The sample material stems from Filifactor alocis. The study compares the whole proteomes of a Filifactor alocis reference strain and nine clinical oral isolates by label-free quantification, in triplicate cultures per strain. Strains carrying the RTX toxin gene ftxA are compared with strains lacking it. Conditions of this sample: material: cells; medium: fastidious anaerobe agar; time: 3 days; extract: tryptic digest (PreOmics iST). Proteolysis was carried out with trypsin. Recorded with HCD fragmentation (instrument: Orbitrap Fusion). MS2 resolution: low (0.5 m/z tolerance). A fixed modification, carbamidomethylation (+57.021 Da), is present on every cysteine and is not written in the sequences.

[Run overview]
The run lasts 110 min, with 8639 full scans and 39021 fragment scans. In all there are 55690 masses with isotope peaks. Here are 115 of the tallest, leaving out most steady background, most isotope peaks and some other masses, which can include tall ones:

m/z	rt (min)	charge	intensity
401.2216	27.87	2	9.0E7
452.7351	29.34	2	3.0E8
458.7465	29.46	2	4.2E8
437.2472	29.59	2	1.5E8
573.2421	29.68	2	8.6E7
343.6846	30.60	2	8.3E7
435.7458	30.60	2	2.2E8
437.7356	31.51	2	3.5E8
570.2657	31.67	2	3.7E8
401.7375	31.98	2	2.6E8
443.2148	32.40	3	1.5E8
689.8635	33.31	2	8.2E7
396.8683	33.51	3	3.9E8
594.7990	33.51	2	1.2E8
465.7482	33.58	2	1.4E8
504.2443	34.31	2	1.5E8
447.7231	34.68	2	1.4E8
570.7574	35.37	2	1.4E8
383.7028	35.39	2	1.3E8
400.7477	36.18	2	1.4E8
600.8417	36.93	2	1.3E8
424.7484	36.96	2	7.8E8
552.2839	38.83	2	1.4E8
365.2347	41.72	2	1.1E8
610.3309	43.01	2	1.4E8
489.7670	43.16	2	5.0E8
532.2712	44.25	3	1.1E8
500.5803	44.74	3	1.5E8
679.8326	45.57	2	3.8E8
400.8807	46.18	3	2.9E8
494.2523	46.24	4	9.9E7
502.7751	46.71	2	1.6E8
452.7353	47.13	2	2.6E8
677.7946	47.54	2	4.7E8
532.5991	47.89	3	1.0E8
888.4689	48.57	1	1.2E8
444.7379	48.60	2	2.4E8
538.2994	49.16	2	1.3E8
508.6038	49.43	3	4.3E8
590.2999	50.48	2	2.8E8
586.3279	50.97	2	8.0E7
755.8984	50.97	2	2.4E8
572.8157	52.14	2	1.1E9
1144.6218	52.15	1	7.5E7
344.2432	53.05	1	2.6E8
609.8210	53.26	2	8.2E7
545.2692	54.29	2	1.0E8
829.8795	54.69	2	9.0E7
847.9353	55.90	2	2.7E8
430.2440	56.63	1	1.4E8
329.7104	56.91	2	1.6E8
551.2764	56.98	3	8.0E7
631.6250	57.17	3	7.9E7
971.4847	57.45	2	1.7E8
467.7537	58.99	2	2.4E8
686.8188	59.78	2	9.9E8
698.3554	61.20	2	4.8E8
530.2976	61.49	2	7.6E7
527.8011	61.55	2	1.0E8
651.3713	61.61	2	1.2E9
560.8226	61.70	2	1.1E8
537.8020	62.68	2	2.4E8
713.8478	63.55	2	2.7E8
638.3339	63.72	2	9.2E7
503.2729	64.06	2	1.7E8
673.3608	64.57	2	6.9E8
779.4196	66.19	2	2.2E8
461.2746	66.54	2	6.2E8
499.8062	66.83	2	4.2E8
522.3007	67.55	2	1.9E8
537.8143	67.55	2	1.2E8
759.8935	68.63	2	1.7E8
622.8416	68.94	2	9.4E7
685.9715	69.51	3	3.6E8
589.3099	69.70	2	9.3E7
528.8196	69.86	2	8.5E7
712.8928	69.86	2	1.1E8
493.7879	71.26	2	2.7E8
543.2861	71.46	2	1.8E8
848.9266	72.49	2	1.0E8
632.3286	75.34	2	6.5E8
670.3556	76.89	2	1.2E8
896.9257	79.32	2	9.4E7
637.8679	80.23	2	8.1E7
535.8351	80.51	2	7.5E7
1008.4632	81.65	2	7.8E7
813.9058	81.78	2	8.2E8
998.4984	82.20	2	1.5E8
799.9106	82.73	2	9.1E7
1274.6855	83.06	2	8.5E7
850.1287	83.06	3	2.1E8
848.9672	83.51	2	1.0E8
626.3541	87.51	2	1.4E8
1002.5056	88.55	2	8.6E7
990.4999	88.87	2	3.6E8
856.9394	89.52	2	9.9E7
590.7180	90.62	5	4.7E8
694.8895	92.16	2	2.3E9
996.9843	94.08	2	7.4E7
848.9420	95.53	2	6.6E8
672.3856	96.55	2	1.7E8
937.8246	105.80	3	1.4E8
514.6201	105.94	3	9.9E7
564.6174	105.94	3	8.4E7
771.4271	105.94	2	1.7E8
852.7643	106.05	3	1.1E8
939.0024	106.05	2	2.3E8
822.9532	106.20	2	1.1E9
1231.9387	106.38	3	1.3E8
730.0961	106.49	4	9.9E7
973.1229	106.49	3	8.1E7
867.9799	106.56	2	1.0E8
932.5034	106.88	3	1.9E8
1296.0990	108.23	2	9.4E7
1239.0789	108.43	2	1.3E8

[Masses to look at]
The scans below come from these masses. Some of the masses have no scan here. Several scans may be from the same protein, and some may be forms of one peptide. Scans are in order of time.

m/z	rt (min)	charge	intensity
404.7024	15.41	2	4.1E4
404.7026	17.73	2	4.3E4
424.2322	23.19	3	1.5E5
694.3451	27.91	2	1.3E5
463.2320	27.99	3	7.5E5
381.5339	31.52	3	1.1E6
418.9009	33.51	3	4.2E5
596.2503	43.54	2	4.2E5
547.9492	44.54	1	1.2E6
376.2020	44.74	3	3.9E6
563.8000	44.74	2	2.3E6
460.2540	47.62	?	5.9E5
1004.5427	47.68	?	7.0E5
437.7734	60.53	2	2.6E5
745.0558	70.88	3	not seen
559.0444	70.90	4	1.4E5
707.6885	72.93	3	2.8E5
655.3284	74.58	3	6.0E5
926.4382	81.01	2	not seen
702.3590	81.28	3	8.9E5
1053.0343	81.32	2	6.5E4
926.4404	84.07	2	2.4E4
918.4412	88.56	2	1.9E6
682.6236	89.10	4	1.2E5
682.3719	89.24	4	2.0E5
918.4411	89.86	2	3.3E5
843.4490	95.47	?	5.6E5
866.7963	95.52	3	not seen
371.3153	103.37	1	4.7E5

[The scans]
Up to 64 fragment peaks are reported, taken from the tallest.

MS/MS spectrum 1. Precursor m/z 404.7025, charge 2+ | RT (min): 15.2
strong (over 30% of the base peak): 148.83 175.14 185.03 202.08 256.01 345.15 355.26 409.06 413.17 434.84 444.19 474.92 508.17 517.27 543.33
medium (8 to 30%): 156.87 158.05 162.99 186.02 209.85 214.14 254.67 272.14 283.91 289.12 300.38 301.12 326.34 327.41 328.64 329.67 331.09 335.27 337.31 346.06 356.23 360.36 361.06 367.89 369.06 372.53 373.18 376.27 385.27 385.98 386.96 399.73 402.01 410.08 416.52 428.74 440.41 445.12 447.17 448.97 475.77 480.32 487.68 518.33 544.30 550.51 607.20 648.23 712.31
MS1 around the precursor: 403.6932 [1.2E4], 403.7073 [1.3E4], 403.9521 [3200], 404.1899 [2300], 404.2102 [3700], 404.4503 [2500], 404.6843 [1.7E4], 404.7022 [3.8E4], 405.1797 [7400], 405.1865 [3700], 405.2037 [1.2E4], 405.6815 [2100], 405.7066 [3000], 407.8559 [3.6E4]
Hits: {"SNVVSM(+15.99)R": "85%"}
Source protein: Small ribosomal subunit protein uS2 (rpsB, D6GRX9)
Fragment matches: {"175.14": "y(1)", "185.03": "b(2)-NH3", "202.08": "b(2)", "301.12": "b(3)", "409.06": "y(3)", "410.08": "y(3) M+1", "508.17": "y(4)", "607.20": "y(5)"}

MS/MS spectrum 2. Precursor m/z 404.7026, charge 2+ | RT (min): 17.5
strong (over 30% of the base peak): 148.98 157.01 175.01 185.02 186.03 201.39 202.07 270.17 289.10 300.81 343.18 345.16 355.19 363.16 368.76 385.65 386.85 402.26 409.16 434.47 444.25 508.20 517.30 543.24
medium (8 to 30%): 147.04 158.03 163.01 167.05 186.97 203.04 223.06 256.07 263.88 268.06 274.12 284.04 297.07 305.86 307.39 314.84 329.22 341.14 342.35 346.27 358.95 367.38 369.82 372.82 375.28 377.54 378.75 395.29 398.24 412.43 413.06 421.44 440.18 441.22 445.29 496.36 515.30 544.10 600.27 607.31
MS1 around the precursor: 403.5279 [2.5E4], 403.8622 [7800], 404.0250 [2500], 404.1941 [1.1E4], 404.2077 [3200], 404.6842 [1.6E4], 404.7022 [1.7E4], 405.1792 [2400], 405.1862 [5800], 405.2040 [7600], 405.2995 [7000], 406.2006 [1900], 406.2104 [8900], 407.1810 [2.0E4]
The same precursor as scan 1, but 2 min later. Shared peaks include that scan's b(2), y(1), y(3), y(4) and y(5).
Hits: {"SNVVSM(+15.99)R": "55%"}
Source protein: Small ribosomal subunit protein uS2 (rpsB, D6GRX9), if the peptide is right
Fragment matches: {"175.01": "y(1)", "185.02": "b(2)-NH3", "202.07": "b(2)", "284.04": "b(3)-NH3", "409.16": "y(3)", "508.20": "y(4)", "607.31": "y(5)"}

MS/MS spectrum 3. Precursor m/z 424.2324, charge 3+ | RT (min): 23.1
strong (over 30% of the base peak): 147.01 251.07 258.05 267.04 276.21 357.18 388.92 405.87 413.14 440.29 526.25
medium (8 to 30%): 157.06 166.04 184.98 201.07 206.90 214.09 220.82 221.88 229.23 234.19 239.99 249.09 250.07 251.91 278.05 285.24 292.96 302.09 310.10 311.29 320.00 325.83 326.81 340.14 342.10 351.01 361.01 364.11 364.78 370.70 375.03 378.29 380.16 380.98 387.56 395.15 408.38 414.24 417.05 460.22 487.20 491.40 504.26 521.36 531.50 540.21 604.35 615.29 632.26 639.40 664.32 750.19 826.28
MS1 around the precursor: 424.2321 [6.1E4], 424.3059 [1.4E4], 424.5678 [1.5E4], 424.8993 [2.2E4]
Hits: {"KEVM(+15.99)QLLHEK": "99%"}
Source protein: Small ribosomal subunit protein uS2 (rpsB, D6GRX9)
Fragment matches: {"147.01": "y(1)", "258.05": "b(2)", "276.21": "y(2)", "340.14": "b(3)-NH3", "357.18": "b(3)", "395.15": "y(3)-H2O", "413.14": "y(3)", "414.24": "y(3) M+1", "487.20": "b(4)-NH3", "504.26": "b(4)", "526.25": "y(4)", "632.26": "b(5)", "639.40": "y(5)"}

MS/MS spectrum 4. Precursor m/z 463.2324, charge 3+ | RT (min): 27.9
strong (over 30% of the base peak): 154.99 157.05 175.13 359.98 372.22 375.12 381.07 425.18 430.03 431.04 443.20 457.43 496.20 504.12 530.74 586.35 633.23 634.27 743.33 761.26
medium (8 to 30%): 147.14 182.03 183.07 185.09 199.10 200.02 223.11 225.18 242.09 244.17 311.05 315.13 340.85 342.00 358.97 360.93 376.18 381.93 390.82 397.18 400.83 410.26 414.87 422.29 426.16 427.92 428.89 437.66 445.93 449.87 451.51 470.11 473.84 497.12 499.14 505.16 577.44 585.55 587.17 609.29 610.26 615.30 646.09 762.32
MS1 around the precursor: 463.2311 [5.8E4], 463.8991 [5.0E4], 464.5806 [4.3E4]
Hits: {"QAQDAIKEEAER": "99%"}
Source protein: Small ribosomal subunit protein uS2 (rpsB, D6GRX9)
Fragment matches: {"157.05": "y(1)-H2O", "175.13": "y(1)", "182.03": "b(2)-H2O", "183.07": "b(2)-NH3", "200.02": "b(2)", "311.05": "b(3)-NH3", "375.12": "y(3)", "376.18": "y(3) M+1", "381.07": "y(6)(2+)", "437.66": "y(7)(2+)", "443.20": "b(4) or b(8)(2+)", "457.43": "precursor-H2O(3+)", "496.20": "b(5)-H2O", "497.12": "b(5)-H2O M+1", "504.12": "y(4)", "505.16": "y(4) M+1", "530.74": "y(9)(2+)", "633.23": "y(5)", "634.27": "y(5) M+1", "761.26": "y(6)", "762.32": "y(6) M+1"}

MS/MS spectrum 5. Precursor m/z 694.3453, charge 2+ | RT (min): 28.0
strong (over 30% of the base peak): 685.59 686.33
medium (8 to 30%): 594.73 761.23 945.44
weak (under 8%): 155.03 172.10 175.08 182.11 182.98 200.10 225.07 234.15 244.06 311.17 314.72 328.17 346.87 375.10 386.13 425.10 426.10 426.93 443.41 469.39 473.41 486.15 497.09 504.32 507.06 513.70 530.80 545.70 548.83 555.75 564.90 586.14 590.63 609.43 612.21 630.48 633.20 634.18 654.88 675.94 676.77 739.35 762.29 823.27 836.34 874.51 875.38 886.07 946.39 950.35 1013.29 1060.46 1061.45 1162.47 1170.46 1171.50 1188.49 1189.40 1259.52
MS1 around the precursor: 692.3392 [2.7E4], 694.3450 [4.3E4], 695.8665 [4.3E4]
The same neutral mass as scan 4, in a different charge state and at about the same time. Shared peaks include scan 4's b(2), y(1), y(3), y(4), y(5), y(6) and y(9)(2+).
Hits: {"QAQDAIKEEAER": "99%"}
Source protein: Small ribosomal subunit protein uS2 (rpsB, D6GRX9)
Fragment matches: {"172.10": "a(2)", "175.08": "y(1)", "182.11": "b(2)-H2O", "200.10": "b(2)", "311.17": "b(3)-NH3", "328.17": "b(3)", "375.10": "y(3)", "425.10": "b(4)-H2O", "426.10": "b(4)-NH3", "426.93": "b(4)-NH3 M+1", "473.41": "y(8)(2+)", "497.09": "b(5)-NH3", "504.32": "y(4)", "530.80": "y(9)(2+)", "594.73": "y(10)(2+)", "630.48": "y(11)(2+)", "633.20": "y(5)", "634.18": "y(5) M+1", "685.59": "precursor-H2O(2+)", "686.33": "precursor-NH3(2+)", "761.23": "y(6)", "762.29": "y(6) M+1", "874.51": "y(7)", "875.38": "y(7) M+1", "945.44": "y(8)", "946.39": "y(8) M+1", "1013.29": "b(9)", "1060.46": "y(9)", "1061.45": "y(9) M+1", "1188.49": "y(10)", "1189.40": "y(10) M+1", "1259.52": "y(11)"}

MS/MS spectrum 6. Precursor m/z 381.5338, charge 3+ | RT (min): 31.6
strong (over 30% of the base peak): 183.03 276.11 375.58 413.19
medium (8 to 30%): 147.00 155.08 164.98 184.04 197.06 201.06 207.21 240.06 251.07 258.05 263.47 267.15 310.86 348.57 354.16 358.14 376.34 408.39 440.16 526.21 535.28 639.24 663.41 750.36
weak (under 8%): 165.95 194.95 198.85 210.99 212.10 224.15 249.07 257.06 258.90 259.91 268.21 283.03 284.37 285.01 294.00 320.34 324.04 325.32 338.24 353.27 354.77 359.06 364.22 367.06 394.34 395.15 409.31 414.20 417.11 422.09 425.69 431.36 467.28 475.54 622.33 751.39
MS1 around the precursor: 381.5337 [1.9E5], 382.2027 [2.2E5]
Relative to scan 3, this peptide measures about 128.10 Da lighter. Recurring here: that scan's y(1), y(2), y(3), y(4) and y(5).
Hits: {"EVM(+15.99)QLLHEK": "99%"}
Source protein: Small ribosomal subunit protein uS2 (rpsB, D6GRX9)
Fragment matches: {"147.00": "y(1)", "201.06": "a(2)", "207.21": "y(3)(2+)", "258.05": "y(2)-H2O", "263.47": "y(4)(2+)", "276.11": "y(2)", "358.14": "b(3)-H2O", "375.58": "precursor-H2O(3+)", "413.19": "y(3)", "414.20": "y(3) M+1", "526.21": "y(4)", "639.24": "y(5)", "750.36": "y(6)-NH3", "751.39": "y(6)-NH3 M+1"}

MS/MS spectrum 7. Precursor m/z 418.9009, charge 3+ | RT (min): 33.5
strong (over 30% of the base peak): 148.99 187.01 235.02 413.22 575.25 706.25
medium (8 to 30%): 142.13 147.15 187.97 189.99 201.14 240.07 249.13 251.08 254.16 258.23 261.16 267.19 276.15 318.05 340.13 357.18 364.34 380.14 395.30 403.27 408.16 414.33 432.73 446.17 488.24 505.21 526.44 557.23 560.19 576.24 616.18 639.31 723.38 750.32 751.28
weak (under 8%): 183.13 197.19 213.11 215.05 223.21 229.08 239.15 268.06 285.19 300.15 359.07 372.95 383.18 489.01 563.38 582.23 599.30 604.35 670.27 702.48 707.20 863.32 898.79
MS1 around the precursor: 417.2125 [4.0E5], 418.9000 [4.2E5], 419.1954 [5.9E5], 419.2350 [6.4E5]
Compared with scan 3, this peptide measures about 15.99 Da lighter. The peaks in common include scan 3's b(2), b(3), y(1), y(2), y(3), y(4) and y(5). Shifted by that mass: scan 3's b(4) to 488.24, b(5) to 616.18.
Hits: {"KEVMQLLHEK": "99%"}
Source protein: Small ribosomal subunit protein uS2 (rpsB, D6GRX9)
Fragment matches: {"147.15": "y(1)", "240.07": "b(2)-H2O", "258.23": "b(2)", "276.15": "y(2)", "340.13": "b(3)-NH3", "357.18": "b(3)", "413.22": "y(3)", "414.33": "y(3) M+1", "488.24": "b(4)", "526.44": "y(4)", "599.30": "b(5)-NH3", "616.18": "b(5)", "639.31": "y(5)"}

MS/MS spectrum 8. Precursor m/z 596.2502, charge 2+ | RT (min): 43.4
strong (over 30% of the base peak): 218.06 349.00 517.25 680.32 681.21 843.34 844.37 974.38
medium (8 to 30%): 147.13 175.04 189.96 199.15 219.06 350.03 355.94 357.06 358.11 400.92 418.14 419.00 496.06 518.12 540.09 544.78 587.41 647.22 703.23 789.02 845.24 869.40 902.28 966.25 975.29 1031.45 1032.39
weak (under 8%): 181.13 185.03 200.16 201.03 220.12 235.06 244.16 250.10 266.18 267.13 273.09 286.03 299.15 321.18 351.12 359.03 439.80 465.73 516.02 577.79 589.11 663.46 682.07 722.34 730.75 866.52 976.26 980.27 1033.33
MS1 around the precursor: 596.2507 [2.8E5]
Hits: {"CGMYYVNER": "99%"}
Source protein: Small ribosomal subunit protein uS2 (rpsB, D6GRX9)
Fragment matches: {"175.04": "y(1)", "189.96": "a(2)", "218.06": "b(2)", "250.10": "y(4)-H2O(2+)", "286.03": "y(2)-H2O", "321.18": "a(3)", "349.00": "b(3)", "350.03": "b(3) M+1", "418.14": "y(3)", "517.25": "y(4)", "518.12": "y(4) M+1", "587.41": "precursor-H2O(2+)", "647.22": "a(5)", "680.32": "y(5)", "681.21": "y(5) M+1", "843.34": "y(6)", "844.37": "y(6) M+1", "974.38": "y(7)", "975.29": "y(7) M+1", "1031.45": "y(8)", "1032.39": "y(8) M+1"}

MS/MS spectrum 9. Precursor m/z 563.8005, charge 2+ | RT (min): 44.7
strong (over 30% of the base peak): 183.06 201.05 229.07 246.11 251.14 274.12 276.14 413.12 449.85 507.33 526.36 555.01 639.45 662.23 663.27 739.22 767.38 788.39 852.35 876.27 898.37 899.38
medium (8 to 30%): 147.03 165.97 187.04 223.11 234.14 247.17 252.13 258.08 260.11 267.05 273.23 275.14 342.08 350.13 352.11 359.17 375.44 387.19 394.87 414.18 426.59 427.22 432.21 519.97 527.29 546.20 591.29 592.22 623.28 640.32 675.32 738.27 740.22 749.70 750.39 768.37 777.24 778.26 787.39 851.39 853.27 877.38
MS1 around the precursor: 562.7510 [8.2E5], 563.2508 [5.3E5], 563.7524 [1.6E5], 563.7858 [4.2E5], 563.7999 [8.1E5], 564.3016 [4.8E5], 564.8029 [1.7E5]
Against scan 6, this peptide measures about 15.99 Da lighter. Shared peaks include scan 6's y(1), y(2), y(3), y(4) and y(5).
Hits: {"EVMQLLHEK": "99%"}
Source protein: Small ribosomal subunit protein uS2 (rpsB, D6GRX9)
Fragment matches: {"147.03": "y(1)", "201.05": "a(2)", "229.07": "b(2)", "258.08": "y(2)-H2O", "276.14": "y(2)", "342.08": "b(3)-H2O", "413.12": "y(3)", "414.18": "y(3) M+1", "449.85": "y(7)(2+)", "526.36": "y(4)", "527.29": "y(4) M+1", "555.01": "precursor-H2O(2+)", "639.45": "y(5)", "640.32": "y(5) M+1", "750.39": "y(6)-NH3", "767.38": "y(6)", "768.37": "y(6) M+1", "851.39": "b(7)", "898.37": "y(7)", "899.38": "y(7) M+1"}

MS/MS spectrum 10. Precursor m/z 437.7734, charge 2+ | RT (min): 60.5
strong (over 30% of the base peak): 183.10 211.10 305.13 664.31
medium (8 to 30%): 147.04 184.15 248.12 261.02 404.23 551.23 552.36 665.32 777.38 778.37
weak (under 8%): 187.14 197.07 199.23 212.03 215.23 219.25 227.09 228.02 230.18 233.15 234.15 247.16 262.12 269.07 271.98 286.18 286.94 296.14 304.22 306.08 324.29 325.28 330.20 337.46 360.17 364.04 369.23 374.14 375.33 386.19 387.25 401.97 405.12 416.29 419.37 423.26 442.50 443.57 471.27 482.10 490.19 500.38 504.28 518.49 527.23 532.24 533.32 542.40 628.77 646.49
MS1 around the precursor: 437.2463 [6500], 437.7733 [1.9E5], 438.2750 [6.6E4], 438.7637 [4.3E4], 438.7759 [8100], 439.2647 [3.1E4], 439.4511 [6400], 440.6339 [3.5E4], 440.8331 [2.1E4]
Hits: {"PILFVGTK": "99%"}
Source protein: Small ribosomal subunit protein uS2 (rpsB, D6GRX9)
Fragment matches: {"147.04": "y(1)", "183.10": "a(2)", "211.10": "b(2)", "230.18": "y(2)-H2O", "248.12": "y(2)", "305.13": "y(3)", "387.25": "y(4)-NH3", "404.23": "y(4)", "405.12": "y(4) M+1", "471.27": "b(4)", "533.32": "y(5)-H2O", "551.23": "y(5)", "552.36": "y(5) M+1", "664.31": "y(6)", "665.32": "y(6) M+1", "777.38": "y(7)", "778.37": "y(7) M+1"}

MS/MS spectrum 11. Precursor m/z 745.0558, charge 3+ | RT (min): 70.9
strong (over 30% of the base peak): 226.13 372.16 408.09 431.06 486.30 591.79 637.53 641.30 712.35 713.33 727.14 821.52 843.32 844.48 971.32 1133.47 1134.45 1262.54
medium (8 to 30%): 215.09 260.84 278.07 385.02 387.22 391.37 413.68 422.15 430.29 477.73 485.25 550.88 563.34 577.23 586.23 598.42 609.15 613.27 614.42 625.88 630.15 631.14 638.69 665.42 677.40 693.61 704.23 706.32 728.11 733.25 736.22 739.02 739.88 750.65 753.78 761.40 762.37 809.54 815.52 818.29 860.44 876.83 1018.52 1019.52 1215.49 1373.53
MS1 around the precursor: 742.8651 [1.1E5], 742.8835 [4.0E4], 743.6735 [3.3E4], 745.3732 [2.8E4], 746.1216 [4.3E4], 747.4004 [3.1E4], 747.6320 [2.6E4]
Hits: {"LRELEAMQEDGTFDLLPKK": "99%"}
Source protein: Small ribosomal subunit protein uS2 (rpsB, D6GRX9)
Fragment matches: {"372.16": "y(3)", "485.25": "y(4)", "486.30": "b(8)(2+)", "550.88": "b(9)(2+)", "598.42": "y(5)", "613.27": "a(5)", "641.30": "b(5)", "712.35": "b(6)", "713.33": "y(6)", "739.02": "precursor-H2O(3+)", "761.40": "y(13)(2+)", "818.29": "b(14)(2+)", "843.32": "b(7)", "844.48": "b(7) M+1", "860.44": "y(7)", "971.32": "b(8)", "1018.52": "y(9)", "1133.47": "y(10)", "1134.45": "y(10) M+1", "1215.49": "b(10)", "1262.54": "y(11)", "1373.53": "b(12)"}

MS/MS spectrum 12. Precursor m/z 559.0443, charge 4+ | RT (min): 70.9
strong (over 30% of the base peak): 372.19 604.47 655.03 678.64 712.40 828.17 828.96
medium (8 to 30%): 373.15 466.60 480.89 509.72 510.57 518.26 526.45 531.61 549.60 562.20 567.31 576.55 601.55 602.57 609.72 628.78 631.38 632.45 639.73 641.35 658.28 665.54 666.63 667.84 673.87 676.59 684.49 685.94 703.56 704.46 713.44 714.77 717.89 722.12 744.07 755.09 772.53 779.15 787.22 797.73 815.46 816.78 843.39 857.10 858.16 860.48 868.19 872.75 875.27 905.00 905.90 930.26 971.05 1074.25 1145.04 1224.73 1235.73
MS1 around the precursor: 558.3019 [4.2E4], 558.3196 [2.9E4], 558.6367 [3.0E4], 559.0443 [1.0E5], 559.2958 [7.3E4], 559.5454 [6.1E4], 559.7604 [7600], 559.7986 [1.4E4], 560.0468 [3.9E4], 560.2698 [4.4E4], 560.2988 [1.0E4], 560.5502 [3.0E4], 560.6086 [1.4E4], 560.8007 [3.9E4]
The same neutral mass as scan 11, at another charge and at about the same time. Shared peaks include scan 11's b(5), b(6), b(7), y(3), y(6) and y(7).
Hits: {"LRELEAMQEDGTFDLLPKK": "99%"}
Source protein: Small ribosomal subunit protein uS2 (rpsB, D6GRX9)
Fragment matches: {"372.19": "y(3)", "509.72": "y(9)(2+)", "567.31": "y(10)(2+)", "641.35": "b(5)", "712.40": "b(6)", "713.44": "y(6)", "815.46": "a(7)", "843.39": "b(7)", "860.48": "y(7)"}

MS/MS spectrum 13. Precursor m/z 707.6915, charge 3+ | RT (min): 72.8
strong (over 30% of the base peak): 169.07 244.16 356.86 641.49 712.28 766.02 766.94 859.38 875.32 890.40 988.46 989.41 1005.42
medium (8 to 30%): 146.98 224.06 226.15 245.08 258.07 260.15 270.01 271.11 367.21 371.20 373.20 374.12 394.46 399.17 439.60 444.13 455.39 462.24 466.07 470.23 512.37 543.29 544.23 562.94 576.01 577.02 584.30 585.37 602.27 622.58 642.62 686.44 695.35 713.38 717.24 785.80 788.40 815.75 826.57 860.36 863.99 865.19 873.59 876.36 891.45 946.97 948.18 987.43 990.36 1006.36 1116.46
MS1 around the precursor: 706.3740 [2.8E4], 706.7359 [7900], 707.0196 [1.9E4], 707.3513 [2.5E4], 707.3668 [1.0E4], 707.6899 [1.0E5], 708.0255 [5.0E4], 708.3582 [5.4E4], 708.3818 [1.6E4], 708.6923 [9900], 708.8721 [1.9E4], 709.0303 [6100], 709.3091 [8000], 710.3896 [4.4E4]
Against scan 11, this peptide measures about 112.09 Da lighter. The peaks in common include that scan's b(5) and b(6). Shifted by that mass: scan 11's b(8) to 859.38 (b(7) here).
Hits: {"LRELEAM(+15.99)QEDGTFDLLPK": "99%"}
Source protein: Small ribosomal subunit protein uS2 (rpsB, D6GRX9)
Fragment matches: {"146.98": "y(1)", "226.15": "y(2)-H2O", "244.16": "y(2)", "270.01": "b(2)", "356.86": "b(6)(2+)", "371.20": "a(3)", "399.17": "b(3)", "470.23": "y(4)", "512.37": "b(4)", "641.49": "b(5)", "642.62": "b(5) M+1", "686.44": "b(12)-H2O(2+)", "695.35": "b(12)(2+) or b(6)-NH3", "712.28": "b(6)", "713.38": "b(6) M+1", "826.57": "b(14)(2+)", "859.38": "b(7)", "860.36": "b(7) M+1", "890.40": "y(8)", "891.45": "y(8) M+1", "987.43": "b(8)", "988.46": "b(17)(2+)", "1005.42": "y(9)", "1006.36": "y(9) M+1", "1116.46": "b(9)"}

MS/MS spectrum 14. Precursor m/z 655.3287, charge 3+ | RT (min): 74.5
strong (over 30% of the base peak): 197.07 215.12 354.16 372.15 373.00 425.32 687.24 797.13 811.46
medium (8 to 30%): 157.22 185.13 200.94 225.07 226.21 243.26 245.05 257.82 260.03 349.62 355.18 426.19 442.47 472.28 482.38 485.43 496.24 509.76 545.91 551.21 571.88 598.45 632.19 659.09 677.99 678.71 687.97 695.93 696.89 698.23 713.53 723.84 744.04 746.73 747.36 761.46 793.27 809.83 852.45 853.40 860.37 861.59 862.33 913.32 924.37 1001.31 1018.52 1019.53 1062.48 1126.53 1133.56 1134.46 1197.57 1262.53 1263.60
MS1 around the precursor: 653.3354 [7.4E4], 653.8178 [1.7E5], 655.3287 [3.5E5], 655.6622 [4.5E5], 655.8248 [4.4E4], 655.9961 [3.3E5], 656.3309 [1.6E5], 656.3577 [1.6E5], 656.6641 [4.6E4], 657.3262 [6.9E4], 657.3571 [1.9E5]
Compared with scan 11, the neutral mass is about 269.18 Da lighter. Shared peaks include that scan's y(4), y(5), y(6), y(7), y(9), y(10), y(11) and y(13)(2+).
Hits: {"ELEAMQEDGTFDLLPKK": "99%"}
Source protein: Small ribosomal subunit protein uS2 (rpsB, D6GRX9)
Fragment matches: {"215.12": "a(2)", "225.07": "b(2)-H2O", "243.26": "b(2) or y(4)(2+)", "354.16": "y(3)-H2O or b(3)-H2O", "372.15": "y(3) or b(3)", "485.43": "y(4)", "509.76": "y(9)(2+)", "598.45": "y(5)", "632.19": "y(11)(2+)", "695.93": "y(12)(2+)", "713.53": "y(6)", "761.46": "y(13)(2+)", "797.13": "y(14)(2+) or b(14)(2+)", "860.37": "y(7)", "1018.52": "y(9)", "1019.53": "y(9) M+1", "1133.56": "y(10)", "1134.46": "y(10) M+1", "1262.53": "y(11)"}

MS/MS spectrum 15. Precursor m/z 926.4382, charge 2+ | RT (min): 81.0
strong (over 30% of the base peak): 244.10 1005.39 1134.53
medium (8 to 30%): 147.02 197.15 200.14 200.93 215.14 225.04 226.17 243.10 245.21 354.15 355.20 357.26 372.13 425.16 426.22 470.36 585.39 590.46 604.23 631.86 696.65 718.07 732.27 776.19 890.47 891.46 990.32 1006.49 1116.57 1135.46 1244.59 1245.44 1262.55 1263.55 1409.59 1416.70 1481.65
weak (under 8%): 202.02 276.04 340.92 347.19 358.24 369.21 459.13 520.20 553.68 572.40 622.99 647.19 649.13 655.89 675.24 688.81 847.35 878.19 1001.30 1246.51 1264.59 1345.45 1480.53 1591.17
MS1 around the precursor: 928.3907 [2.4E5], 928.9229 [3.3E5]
Against scan 13, this peptide measures about 269.19 Da lighter. The peaks in common include scan 13's y(1), y(2), y(4), y(8) and y(9). Moved by the same mass: that scan's b(4) to 243.10 (b(2) here), b(5) to 372.13 (b(3) here), b(9) to 847.35 (b(7) here).
Hits: {"ELEAM(+15.99)QEDGTFDLLPK": "99%"}
Source protein: Small ribosomal subunit protein uS2 (rpsB, D6GRX9)
Fragment matches: {"147.02": "y(1)", "215.14": "a(2)", "225.04": "b(2)-H2O", "243.10": "b(2)", "244.10": "y(2)", "354.15": "b(3)-H2O", "357.26": "y(3)", "358.24": "y(3) M+1", "372.13": "b(3)", "425.16": "b(4)-H2O", "426.22": "b(4)-H2O M+1", "470.36": "y(4)", "585.39": "y(5)", "622.99": "y(11)-H2O(2+)", "631.86": "y(11)(2+)", "847.35": "b(7)", "890.47": "y(8)", "891.46": "y(8) M+1", "1001.30": "b(9)-H2O", "1005.39": "y(9)", "1006.49": "y(9) M+1", "1116.57": "y(10)-H2O", "1134.53": "y(10)", "1135.46": "y(10) M+1", "1244.59": "y(11)-H2O", "1262.55": "y(11)", "1263.55": "y(11) M+1", "1409.59": "y(12)", "1480.53": "y(13)", "1481.65": "y(13) M+1"}

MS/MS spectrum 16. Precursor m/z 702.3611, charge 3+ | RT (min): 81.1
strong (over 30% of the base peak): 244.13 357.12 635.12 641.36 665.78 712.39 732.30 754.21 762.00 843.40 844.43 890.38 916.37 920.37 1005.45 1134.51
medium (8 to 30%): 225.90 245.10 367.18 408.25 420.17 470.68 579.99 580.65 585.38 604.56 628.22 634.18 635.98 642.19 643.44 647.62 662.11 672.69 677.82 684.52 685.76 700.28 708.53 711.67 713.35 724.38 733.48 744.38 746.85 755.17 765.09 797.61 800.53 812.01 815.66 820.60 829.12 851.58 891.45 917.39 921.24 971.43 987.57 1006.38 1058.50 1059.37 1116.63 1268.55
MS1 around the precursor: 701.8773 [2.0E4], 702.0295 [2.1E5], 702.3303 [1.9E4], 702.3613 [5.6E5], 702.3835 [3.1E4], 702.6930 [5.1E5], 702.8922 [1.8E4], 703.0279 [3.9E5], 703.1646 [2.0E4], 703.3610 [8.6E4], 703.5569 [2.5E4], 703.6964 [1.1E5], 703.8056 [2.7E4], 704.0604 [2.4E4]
Against scan 13, this peptide measures about 15.99 Da lighter. Recurring here: scan 13's b(5), b(6), y(2), y(8) and y(9). Moved by the same mass: scan 13's b(7) to 843.40, b(8) to 971.43.
Hits: {"LRELEAMQEDGTFDLLPK": "99%"}
Source protein: Small ribosomal subunit protein uS2 (rpsB, D6GRX9)
Fragment matches: {"244.13": "y(2)", "357.12": "y(3)", "585.38": "y(5)", "641.36": "b(5)", "642.19": "b(5) M+1", "712.39": "b(6)", "713.35": "b(6) M+1", "732.30": "y(6)", "733.48": "y(6) M+1", "797.61": "y(14)(2+)", "843.40": "b(7)", "844.43": "b(7) M+1", "890.38": "y(8)", "971.43": "b(8)", "1005.45": "y(9)", "1006.38": "y(9) M+1", "1134.51": "y(10)"}

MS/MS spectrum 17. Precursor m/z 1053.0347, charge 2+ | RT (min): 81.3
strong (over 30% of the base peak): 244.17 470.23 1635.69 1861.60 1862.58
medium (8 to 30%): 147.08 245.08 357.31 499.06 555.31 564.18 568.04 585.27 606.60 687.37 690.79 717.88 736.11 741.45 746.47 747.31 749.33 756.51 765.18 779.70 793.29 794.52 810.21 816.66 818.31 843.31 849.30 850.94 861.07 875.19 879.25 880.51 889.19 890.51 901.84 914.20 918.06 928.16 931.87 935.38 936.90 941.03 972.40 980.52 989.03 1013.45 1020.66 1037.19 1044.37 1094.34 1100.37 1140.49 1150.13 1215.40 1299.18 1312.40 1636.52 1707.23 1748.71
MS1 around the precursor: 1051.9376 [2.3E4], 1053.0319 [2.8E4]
Same neutral mass as scan 16, at another charge and at about the same time. Shared peaks include that scan's b(7), y(2), y(3), y(5) and y(8).
Hits: {"LRELEAMQEDGTFDLLPK": "99%"}
Source protein: Small ribosomal subunit protein uS2 (rpsB, D6GRX9)
Fragment matches: {"147.08": "y(1)", "244.17": "y(2)", "357.31": "y(3)", "470.23": "y(4)", "585.27": "y(5)", "687.37": "b(12)(2+)", "818.31": "b(14)(2+)", "843.31": "b(7)", "890.51": "y(8)", "1100.37": "b(9)", "1215.40": "b(10)", "1635.69": "b(14)", "1636.52": "b(14) M+1", "1748.71": "b(15)", "1861.60": "b(16)", "1862.58": "b(16) M+1"}

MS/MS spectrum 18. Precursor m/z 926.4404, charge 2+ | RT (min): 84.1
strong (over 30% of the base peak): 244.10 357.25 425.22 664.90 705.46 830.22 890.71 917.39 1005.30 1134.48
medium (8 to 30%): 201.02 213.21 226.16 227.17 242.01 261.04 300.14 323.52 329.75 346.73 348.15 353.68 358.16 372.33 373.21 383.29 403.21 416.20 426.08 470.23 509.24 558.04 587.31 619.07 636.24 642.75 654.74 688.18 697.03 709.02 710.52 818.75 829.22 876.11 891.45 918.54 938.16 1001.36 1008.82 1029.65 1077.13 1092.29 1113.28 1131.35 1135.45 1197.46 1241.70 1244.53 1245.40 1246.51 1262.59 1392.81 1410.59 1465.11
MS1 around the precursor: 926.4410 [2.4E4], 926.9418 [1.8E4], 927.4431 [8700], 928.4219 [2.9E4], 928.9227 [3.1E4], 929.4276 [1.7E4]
Same precursor as scan 15, but 3 min later. Shared peaks include scan 15's y(2), y(3), y(4), y(9), y(10) and y(11).
Hits: {"ELEAM(+15.99)QEDGTFDLLPK": "99%"}
Source protein: Small ribosomal subunit protein uS2 (rpsB, D6GRX9)
Fragment matches: {"226.16": "y(2)-H2O", "244.10": "y(2)", "357.25": "y(3)", "425.22": "b(4)-H2O", "470.23": "y(4)", "705.46": "y(12)(2+)", "829.22": "b(7)-H2O", "830.22": "b(7)-NH3", "917.39": "precursor-H2O(2+)", "1001.36": "b(9)-H2O", "1005.30": "y(9)", "1134.48": "y(10)", "1135.45": "y(10) M+1", "1244.53": "y(11)-H2O", "1262.59": "y(11)"}

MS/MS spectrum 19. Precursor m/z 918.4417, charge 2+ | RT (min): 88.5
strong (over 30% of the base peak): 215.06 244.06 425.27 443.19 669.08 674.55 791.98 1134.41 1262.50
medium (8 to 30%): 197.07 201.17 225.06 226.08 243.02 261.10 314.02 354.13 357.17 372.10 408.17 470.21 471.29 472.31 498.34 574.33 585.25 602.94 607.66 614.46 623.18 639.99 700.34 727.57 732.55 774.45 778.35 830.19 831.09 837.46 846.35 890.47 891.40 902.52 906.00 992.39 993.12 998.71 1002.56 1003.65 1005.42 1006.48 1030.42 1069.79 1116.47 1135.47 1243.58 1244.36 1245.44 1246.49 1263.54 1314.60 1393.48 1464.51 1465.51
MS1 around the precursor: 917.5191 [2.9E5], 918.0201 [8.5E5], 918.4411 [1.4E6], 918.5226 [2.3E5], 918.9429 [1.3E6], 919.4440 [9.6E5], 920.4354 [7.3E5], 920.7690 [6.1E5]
Against scan 15, the neutral mass is about 15.99 Da lighter. Recurring here: scan 15's y(2), y(3), y(4), y(5), y(8), y(9), y(10) and y(11). Shifted by that mass: that scan's y(12) to 1393.48, y(13) to 1464.51.
Hits: {"ELEAMQEDGTFDLLPK": "99%"}
Source protein: Small ribosomal subunit protein uS2 (rpsB, D6GRX9)
Fragment matches: {"215.06": "a(2)", "225.06": "b(2)-H2O", "226.08": "y(2)-H2O", "243.02": "b(2)", "244.06": "y(2)", "354.13": "b(3)-H2O", "357.17": "y(3)", "372.10": "b(3)", "425.27": "b(4)-H2O", "443.19": "b(4)", "470.21": "y(4)", "574.33": "b(5)", "585.25": "y(5)", "890.47": "y(8)", "891.40": "y(8) M+1", "1005.42": "y(9)", "1006.48": "y(9) M+1", "1116.47": "y(10)-H2O", "1134.41": "y(10)", "1135.47": "y(10) M+1", "1245.44": "y(11)-NH3", "1246.49": "y(11)-NH3 M+1", "1262.50": "y(11)", "1263.54": "y(11) M+1", "1393.48": "y(12)", "1464.51": "y(13)", "1465.51": "y(13) M+1"}

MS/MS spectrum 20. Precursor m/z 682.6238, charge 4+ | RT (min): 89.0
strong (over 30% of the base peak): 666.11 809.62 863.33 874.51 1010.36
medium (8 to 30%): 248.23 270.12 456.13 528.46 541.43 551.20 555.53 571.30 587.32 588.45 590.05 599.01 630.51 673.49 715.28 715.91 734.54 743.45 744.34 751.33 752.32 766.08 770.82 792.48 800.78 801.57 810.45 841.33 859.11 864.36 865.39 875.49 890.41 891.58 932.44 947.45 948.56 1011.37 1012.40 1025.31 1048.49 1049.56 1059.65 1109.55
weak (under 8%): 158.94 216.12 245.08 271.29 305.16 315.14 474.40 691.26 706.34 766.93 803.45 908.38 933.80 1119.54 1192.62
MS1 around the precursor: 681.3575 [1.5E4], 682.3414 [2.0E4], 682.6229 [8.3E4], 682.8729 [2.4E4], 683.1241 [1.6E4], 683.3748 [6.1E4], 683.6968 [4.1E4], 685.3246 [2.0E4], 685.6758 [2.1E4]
Hits: {"KIEEAYEFVSTVAAEGKPILFVGTK with an M+1 precursor": "99%"}
Source protein: Small ribosomal subunit protein uS2 (rpsB, D6GRX9)
Fragment matches: {"248.23": "y(2)", "305.16": "y(3)", "551.20": "y(5)", "555.53": "b(9)(2+)", "571.30": "b(5)", "599.01": "b(10)(2+)", "630.51": "y(12)(2+)", "666.11": "y(13)(2+)", "715.91": "y(14)(2+)", "734.54": "b(13)(2+)", "766.08": "y(15)(2+)", "809.62": "y(16)(2+)", "859.11": "y(17)(2+)", "863.33": "b(7) or b(16)(2+)", "874.51": "y(8)", "875.49": "y(8) M+1", "932.44": "y(18)(2+)", "1010.36": "b(8)", "1011.37": "b(8) M+1", "1059.65": "y(10)", "1109.55": "b(9)"}

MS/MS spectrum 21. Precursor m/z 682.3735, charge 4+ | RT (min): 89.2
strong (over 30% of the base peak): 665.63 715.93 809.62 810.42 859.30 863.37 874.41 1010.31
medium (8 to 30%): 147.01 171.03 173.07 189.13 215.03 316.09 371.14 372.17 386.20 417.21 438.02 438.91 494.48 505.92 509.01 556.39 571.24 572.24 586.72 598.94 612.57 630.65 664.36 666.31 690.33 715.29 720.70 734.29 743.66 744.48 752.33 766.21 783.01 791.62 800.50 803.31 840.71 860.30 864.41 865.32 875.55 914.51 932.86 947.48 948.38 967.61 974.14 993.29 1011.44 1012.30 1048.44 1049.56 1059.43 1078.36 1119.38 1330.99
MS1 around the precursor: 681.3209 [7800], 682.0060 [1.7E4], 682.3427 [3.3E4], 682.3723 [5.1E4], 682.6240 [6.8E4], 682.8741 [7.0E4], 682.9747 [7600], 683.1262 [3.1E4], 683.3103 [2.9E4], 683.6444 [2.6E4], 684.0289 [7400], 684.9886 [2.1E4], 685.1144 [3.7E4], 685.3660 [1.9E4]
Hits: {"KIEEAYEFVSTVAAEGKPILFVGTK": "99%"}
Source protein: Small ribosomal subunit protein uS2 (rpsB, D6GRX9)
Fragment matches: {"147.01": "y(1)", "371.14": "b(3)", "386.20": "y(4)-H2O", "505.92": "b(8)(2+)", "571.24": "b(5)", "598.94": "b(10)(2+)", "630.65": "y(12)(2+)", "664.36": "y(6)", "665.63": "y(13)(2+)", "715.29": "y(14)(2+)", "734.29": "b(6) or b(13)(2+)", "766.21": "y(15)(2+)", "809.62": "y(16)(2+)", "859.30": "y(17)(2+)", "863.37": "b(7)", "864.41": "b(7) M+1", "874.41": "y(8)", "875.55": "y(8) M+1", "932.86": "y(18)(2+)", "993.29": "b(8)-NH3", "1010.31": "b(8)", "1011.44": "b(8) M+1", "1059.43": "y(10)", "1078.36": "y(20)(2+)"}

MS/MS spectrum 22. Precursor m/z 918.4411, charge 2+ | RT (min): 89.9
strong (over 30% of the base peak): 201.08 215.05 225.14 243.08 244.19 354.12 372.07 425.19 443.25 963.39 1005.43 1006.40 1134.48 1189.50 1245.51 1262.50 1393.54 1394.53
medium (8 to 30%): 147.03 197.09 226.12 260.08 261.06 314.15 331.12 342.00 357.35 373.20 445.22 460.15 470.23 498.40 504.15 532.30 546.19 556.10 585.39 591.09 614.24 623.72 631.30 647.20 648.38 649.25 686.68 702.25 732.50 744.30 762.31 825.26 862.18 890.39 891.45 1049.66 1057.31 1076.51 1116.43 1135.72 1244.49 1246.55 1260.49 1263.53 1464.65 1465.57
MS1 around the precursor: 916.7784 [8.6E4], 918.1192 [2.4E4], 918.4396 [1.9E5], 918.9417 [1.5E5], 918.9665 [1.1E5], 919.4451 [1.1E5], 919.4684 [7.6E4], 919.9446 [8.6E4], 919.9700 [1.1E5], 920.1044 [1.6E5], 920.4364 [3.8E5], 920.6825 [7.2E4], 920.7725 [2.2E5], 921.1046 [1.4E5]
The same precursor as scan 19. The peaks in common include that scan's y(4), y(5), y(8), y(9), y(10), y(11), y(12) and y(13).
Hits: {"ELEAMQEDGTFDLLPK": "99%"}
Source protein: Small ribosomal subunit protein uS2 (rpsB, D6GRX9)
Fragment matches: {"147.03": "y(1)", "215.05": "a(2)", "225.14": "b(2)-H2O", "243.08": "b(2)", "244.19": "y(2)", "354.12": "b(3)-H2O", "372.07": "b(3)", "425.19": "b(4)-H2O", "443.25": "b(4)", "470.23": "y(4)", "546.19": "a(5)", "556.10": "b(5)-H2O", "585.39": "y(5)", "702.25": "b(6)", "732.50": "y(6)", "890.39": "y(8)", "1005.43": "y(9)", "1006.40": "y(9) M+1", "1116.43": "y(10)-H2O", "1134.48": "y(10)", "1245.51": "y(11)-NH3", "1246.55": "y(11)-NH3 M+1", "1262.50": "y(11)", "1263.53": "y(11) M+1", "1393.54": "y(12)", "1394.53": "y(12) M+1", "1464.65": "y(13)"}

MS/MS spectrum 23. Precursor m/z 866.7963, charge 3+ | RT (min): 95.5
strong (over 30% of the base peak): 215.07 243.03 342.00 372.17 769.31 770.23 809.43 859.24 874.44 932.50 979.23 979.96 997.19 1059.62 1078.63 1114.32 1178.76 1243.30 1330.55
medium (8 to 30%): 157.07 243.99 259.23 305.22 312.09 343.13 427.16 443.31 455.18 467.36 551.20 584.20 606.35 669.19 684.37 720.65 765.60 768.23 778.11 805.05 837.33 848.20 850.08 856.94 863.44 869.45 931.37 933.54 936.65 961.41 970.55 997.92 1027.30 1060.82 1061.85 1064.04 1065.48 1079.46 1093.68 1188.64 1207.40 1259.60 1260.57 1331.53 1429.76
Relative to scan 21, the neutral mass is about 128.10 Da lighter. Shared peaks include that scan's y(8), y(10), y(16)(2+), y(17)(2+), y(18)(2+) and y(20)(2+). Shifted by that mass: that scan's b(3) to 243.03 (b(2) here).
Hits: {"IEEAYEFVSTVAAEGKPILFVGTK": "99%"}
Source protein: Small ribosomal subunit protein uS2 (rpsB, D6GRX9)
Fragment matches: {"215.07": "a(2)", "243.03": "b(2)", "305.22": "y(3)", "372.17": "b(3)", "551.20": "y(5)", "606.35": "b(5)", "809.43": "y(16)(2+)", "850.08": "y(17)-H2O(2+)", "859.24": "y(17)(2+)", "874.44": "y(8)", "932.50": "y(18)(2+)", "997.19": "y(19)(2+)", "1059.62": "y(10)", "1060.82": "y(10) M+1", "1078.63": "y(20)(2+)", "1114.32": "y(21)(2+)", "1178.76": "y(22)(2+)", "1188.64": "y(11)", "1243.30": "y(23)(2+)", "1259.60": "y(12)", "1260.57": "y(12) M+1", "1429.76": "y(14)"}

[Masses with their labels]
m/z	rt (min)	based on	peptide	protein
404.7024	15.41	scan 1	SNVVSM(+15.99)R	rpsB
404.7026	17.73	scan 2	SNVVSM(+15.99)R (uncertain)	rpsB, if the peptide is right
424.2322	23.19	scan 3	KEVM(+15.99)QLLHEK	rpsB
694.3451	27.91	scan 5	QAQDAIKEEAER	rpsB
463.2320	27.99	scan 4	QAQDAIKEEAER	rpsB
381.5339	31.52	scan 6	EVM(+15.99)QLLHEK	rpsB
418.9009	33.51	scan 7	KEVMQLLHEK	rpsB
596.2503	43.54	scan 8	CGMYYVNER	rpsB
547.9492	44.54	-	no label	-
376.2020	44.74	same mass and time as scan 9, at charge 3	EVMQLLHEK	rpsB
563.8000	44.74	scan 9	EVMQLLHEK	rpsB
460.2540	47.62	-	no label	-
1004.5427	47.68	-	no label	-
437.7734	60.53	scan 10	PILFVGTK	rpsB
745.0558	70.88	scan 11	LRELEAMQEDGTFDLLPKK	rpsB
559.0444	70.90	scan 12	LRELEAMQEDGTFDLLPKK	rpsB
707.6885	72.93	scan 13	LRELEAM(+15.99)QEDGTFDLLPK	rpsB
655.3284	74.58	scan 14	ELEAMQEDGTFDLLPKK	rpsB
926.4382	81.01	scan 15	ELEAM(+15.99)QEDGTFDLLPK	rpsB
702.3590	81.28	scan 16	LRELEAMQEDGTFDLLPK	rpsB
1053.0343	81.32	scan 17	LRELEAMQEDGTFDLLPK	rpsB
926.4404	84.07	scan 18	ELEAM(+15.99)QEDGTFDLLPK	rpsB
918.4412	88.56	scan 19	ELEAMQEDGTFDLLPK	rpsB
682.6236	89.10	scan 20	KIEEAYEFVSTVAAEGKPILFVGTK with an M+1 precursor	rpsB
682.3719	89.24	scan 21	KIEEAYEFVSTVAAEGKPILFVGTK	rpsB
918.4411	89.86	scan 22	ELEAMQEDGTFDLLPK	rpsB
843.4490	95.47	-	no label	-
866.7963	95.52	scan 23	IEEAYEFVSTVAAEGKPILFVGTK	rpsB
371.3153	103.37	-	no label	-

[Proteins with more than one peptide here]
- Scans 1, 3, 4, 5, 6, 7, 8, 9, 10, 11, 12, 13, 14, 15, 16, 17, 18, 19, 20, 21, 22 and 23: 12 peptides of Small ribosomal subunit protein uS2 (rpsB, D6GRX9). These scans cover residues 2-8, 50-74, 76-96 and 115-142 of its 252 residues. Scan 2 may belong here too.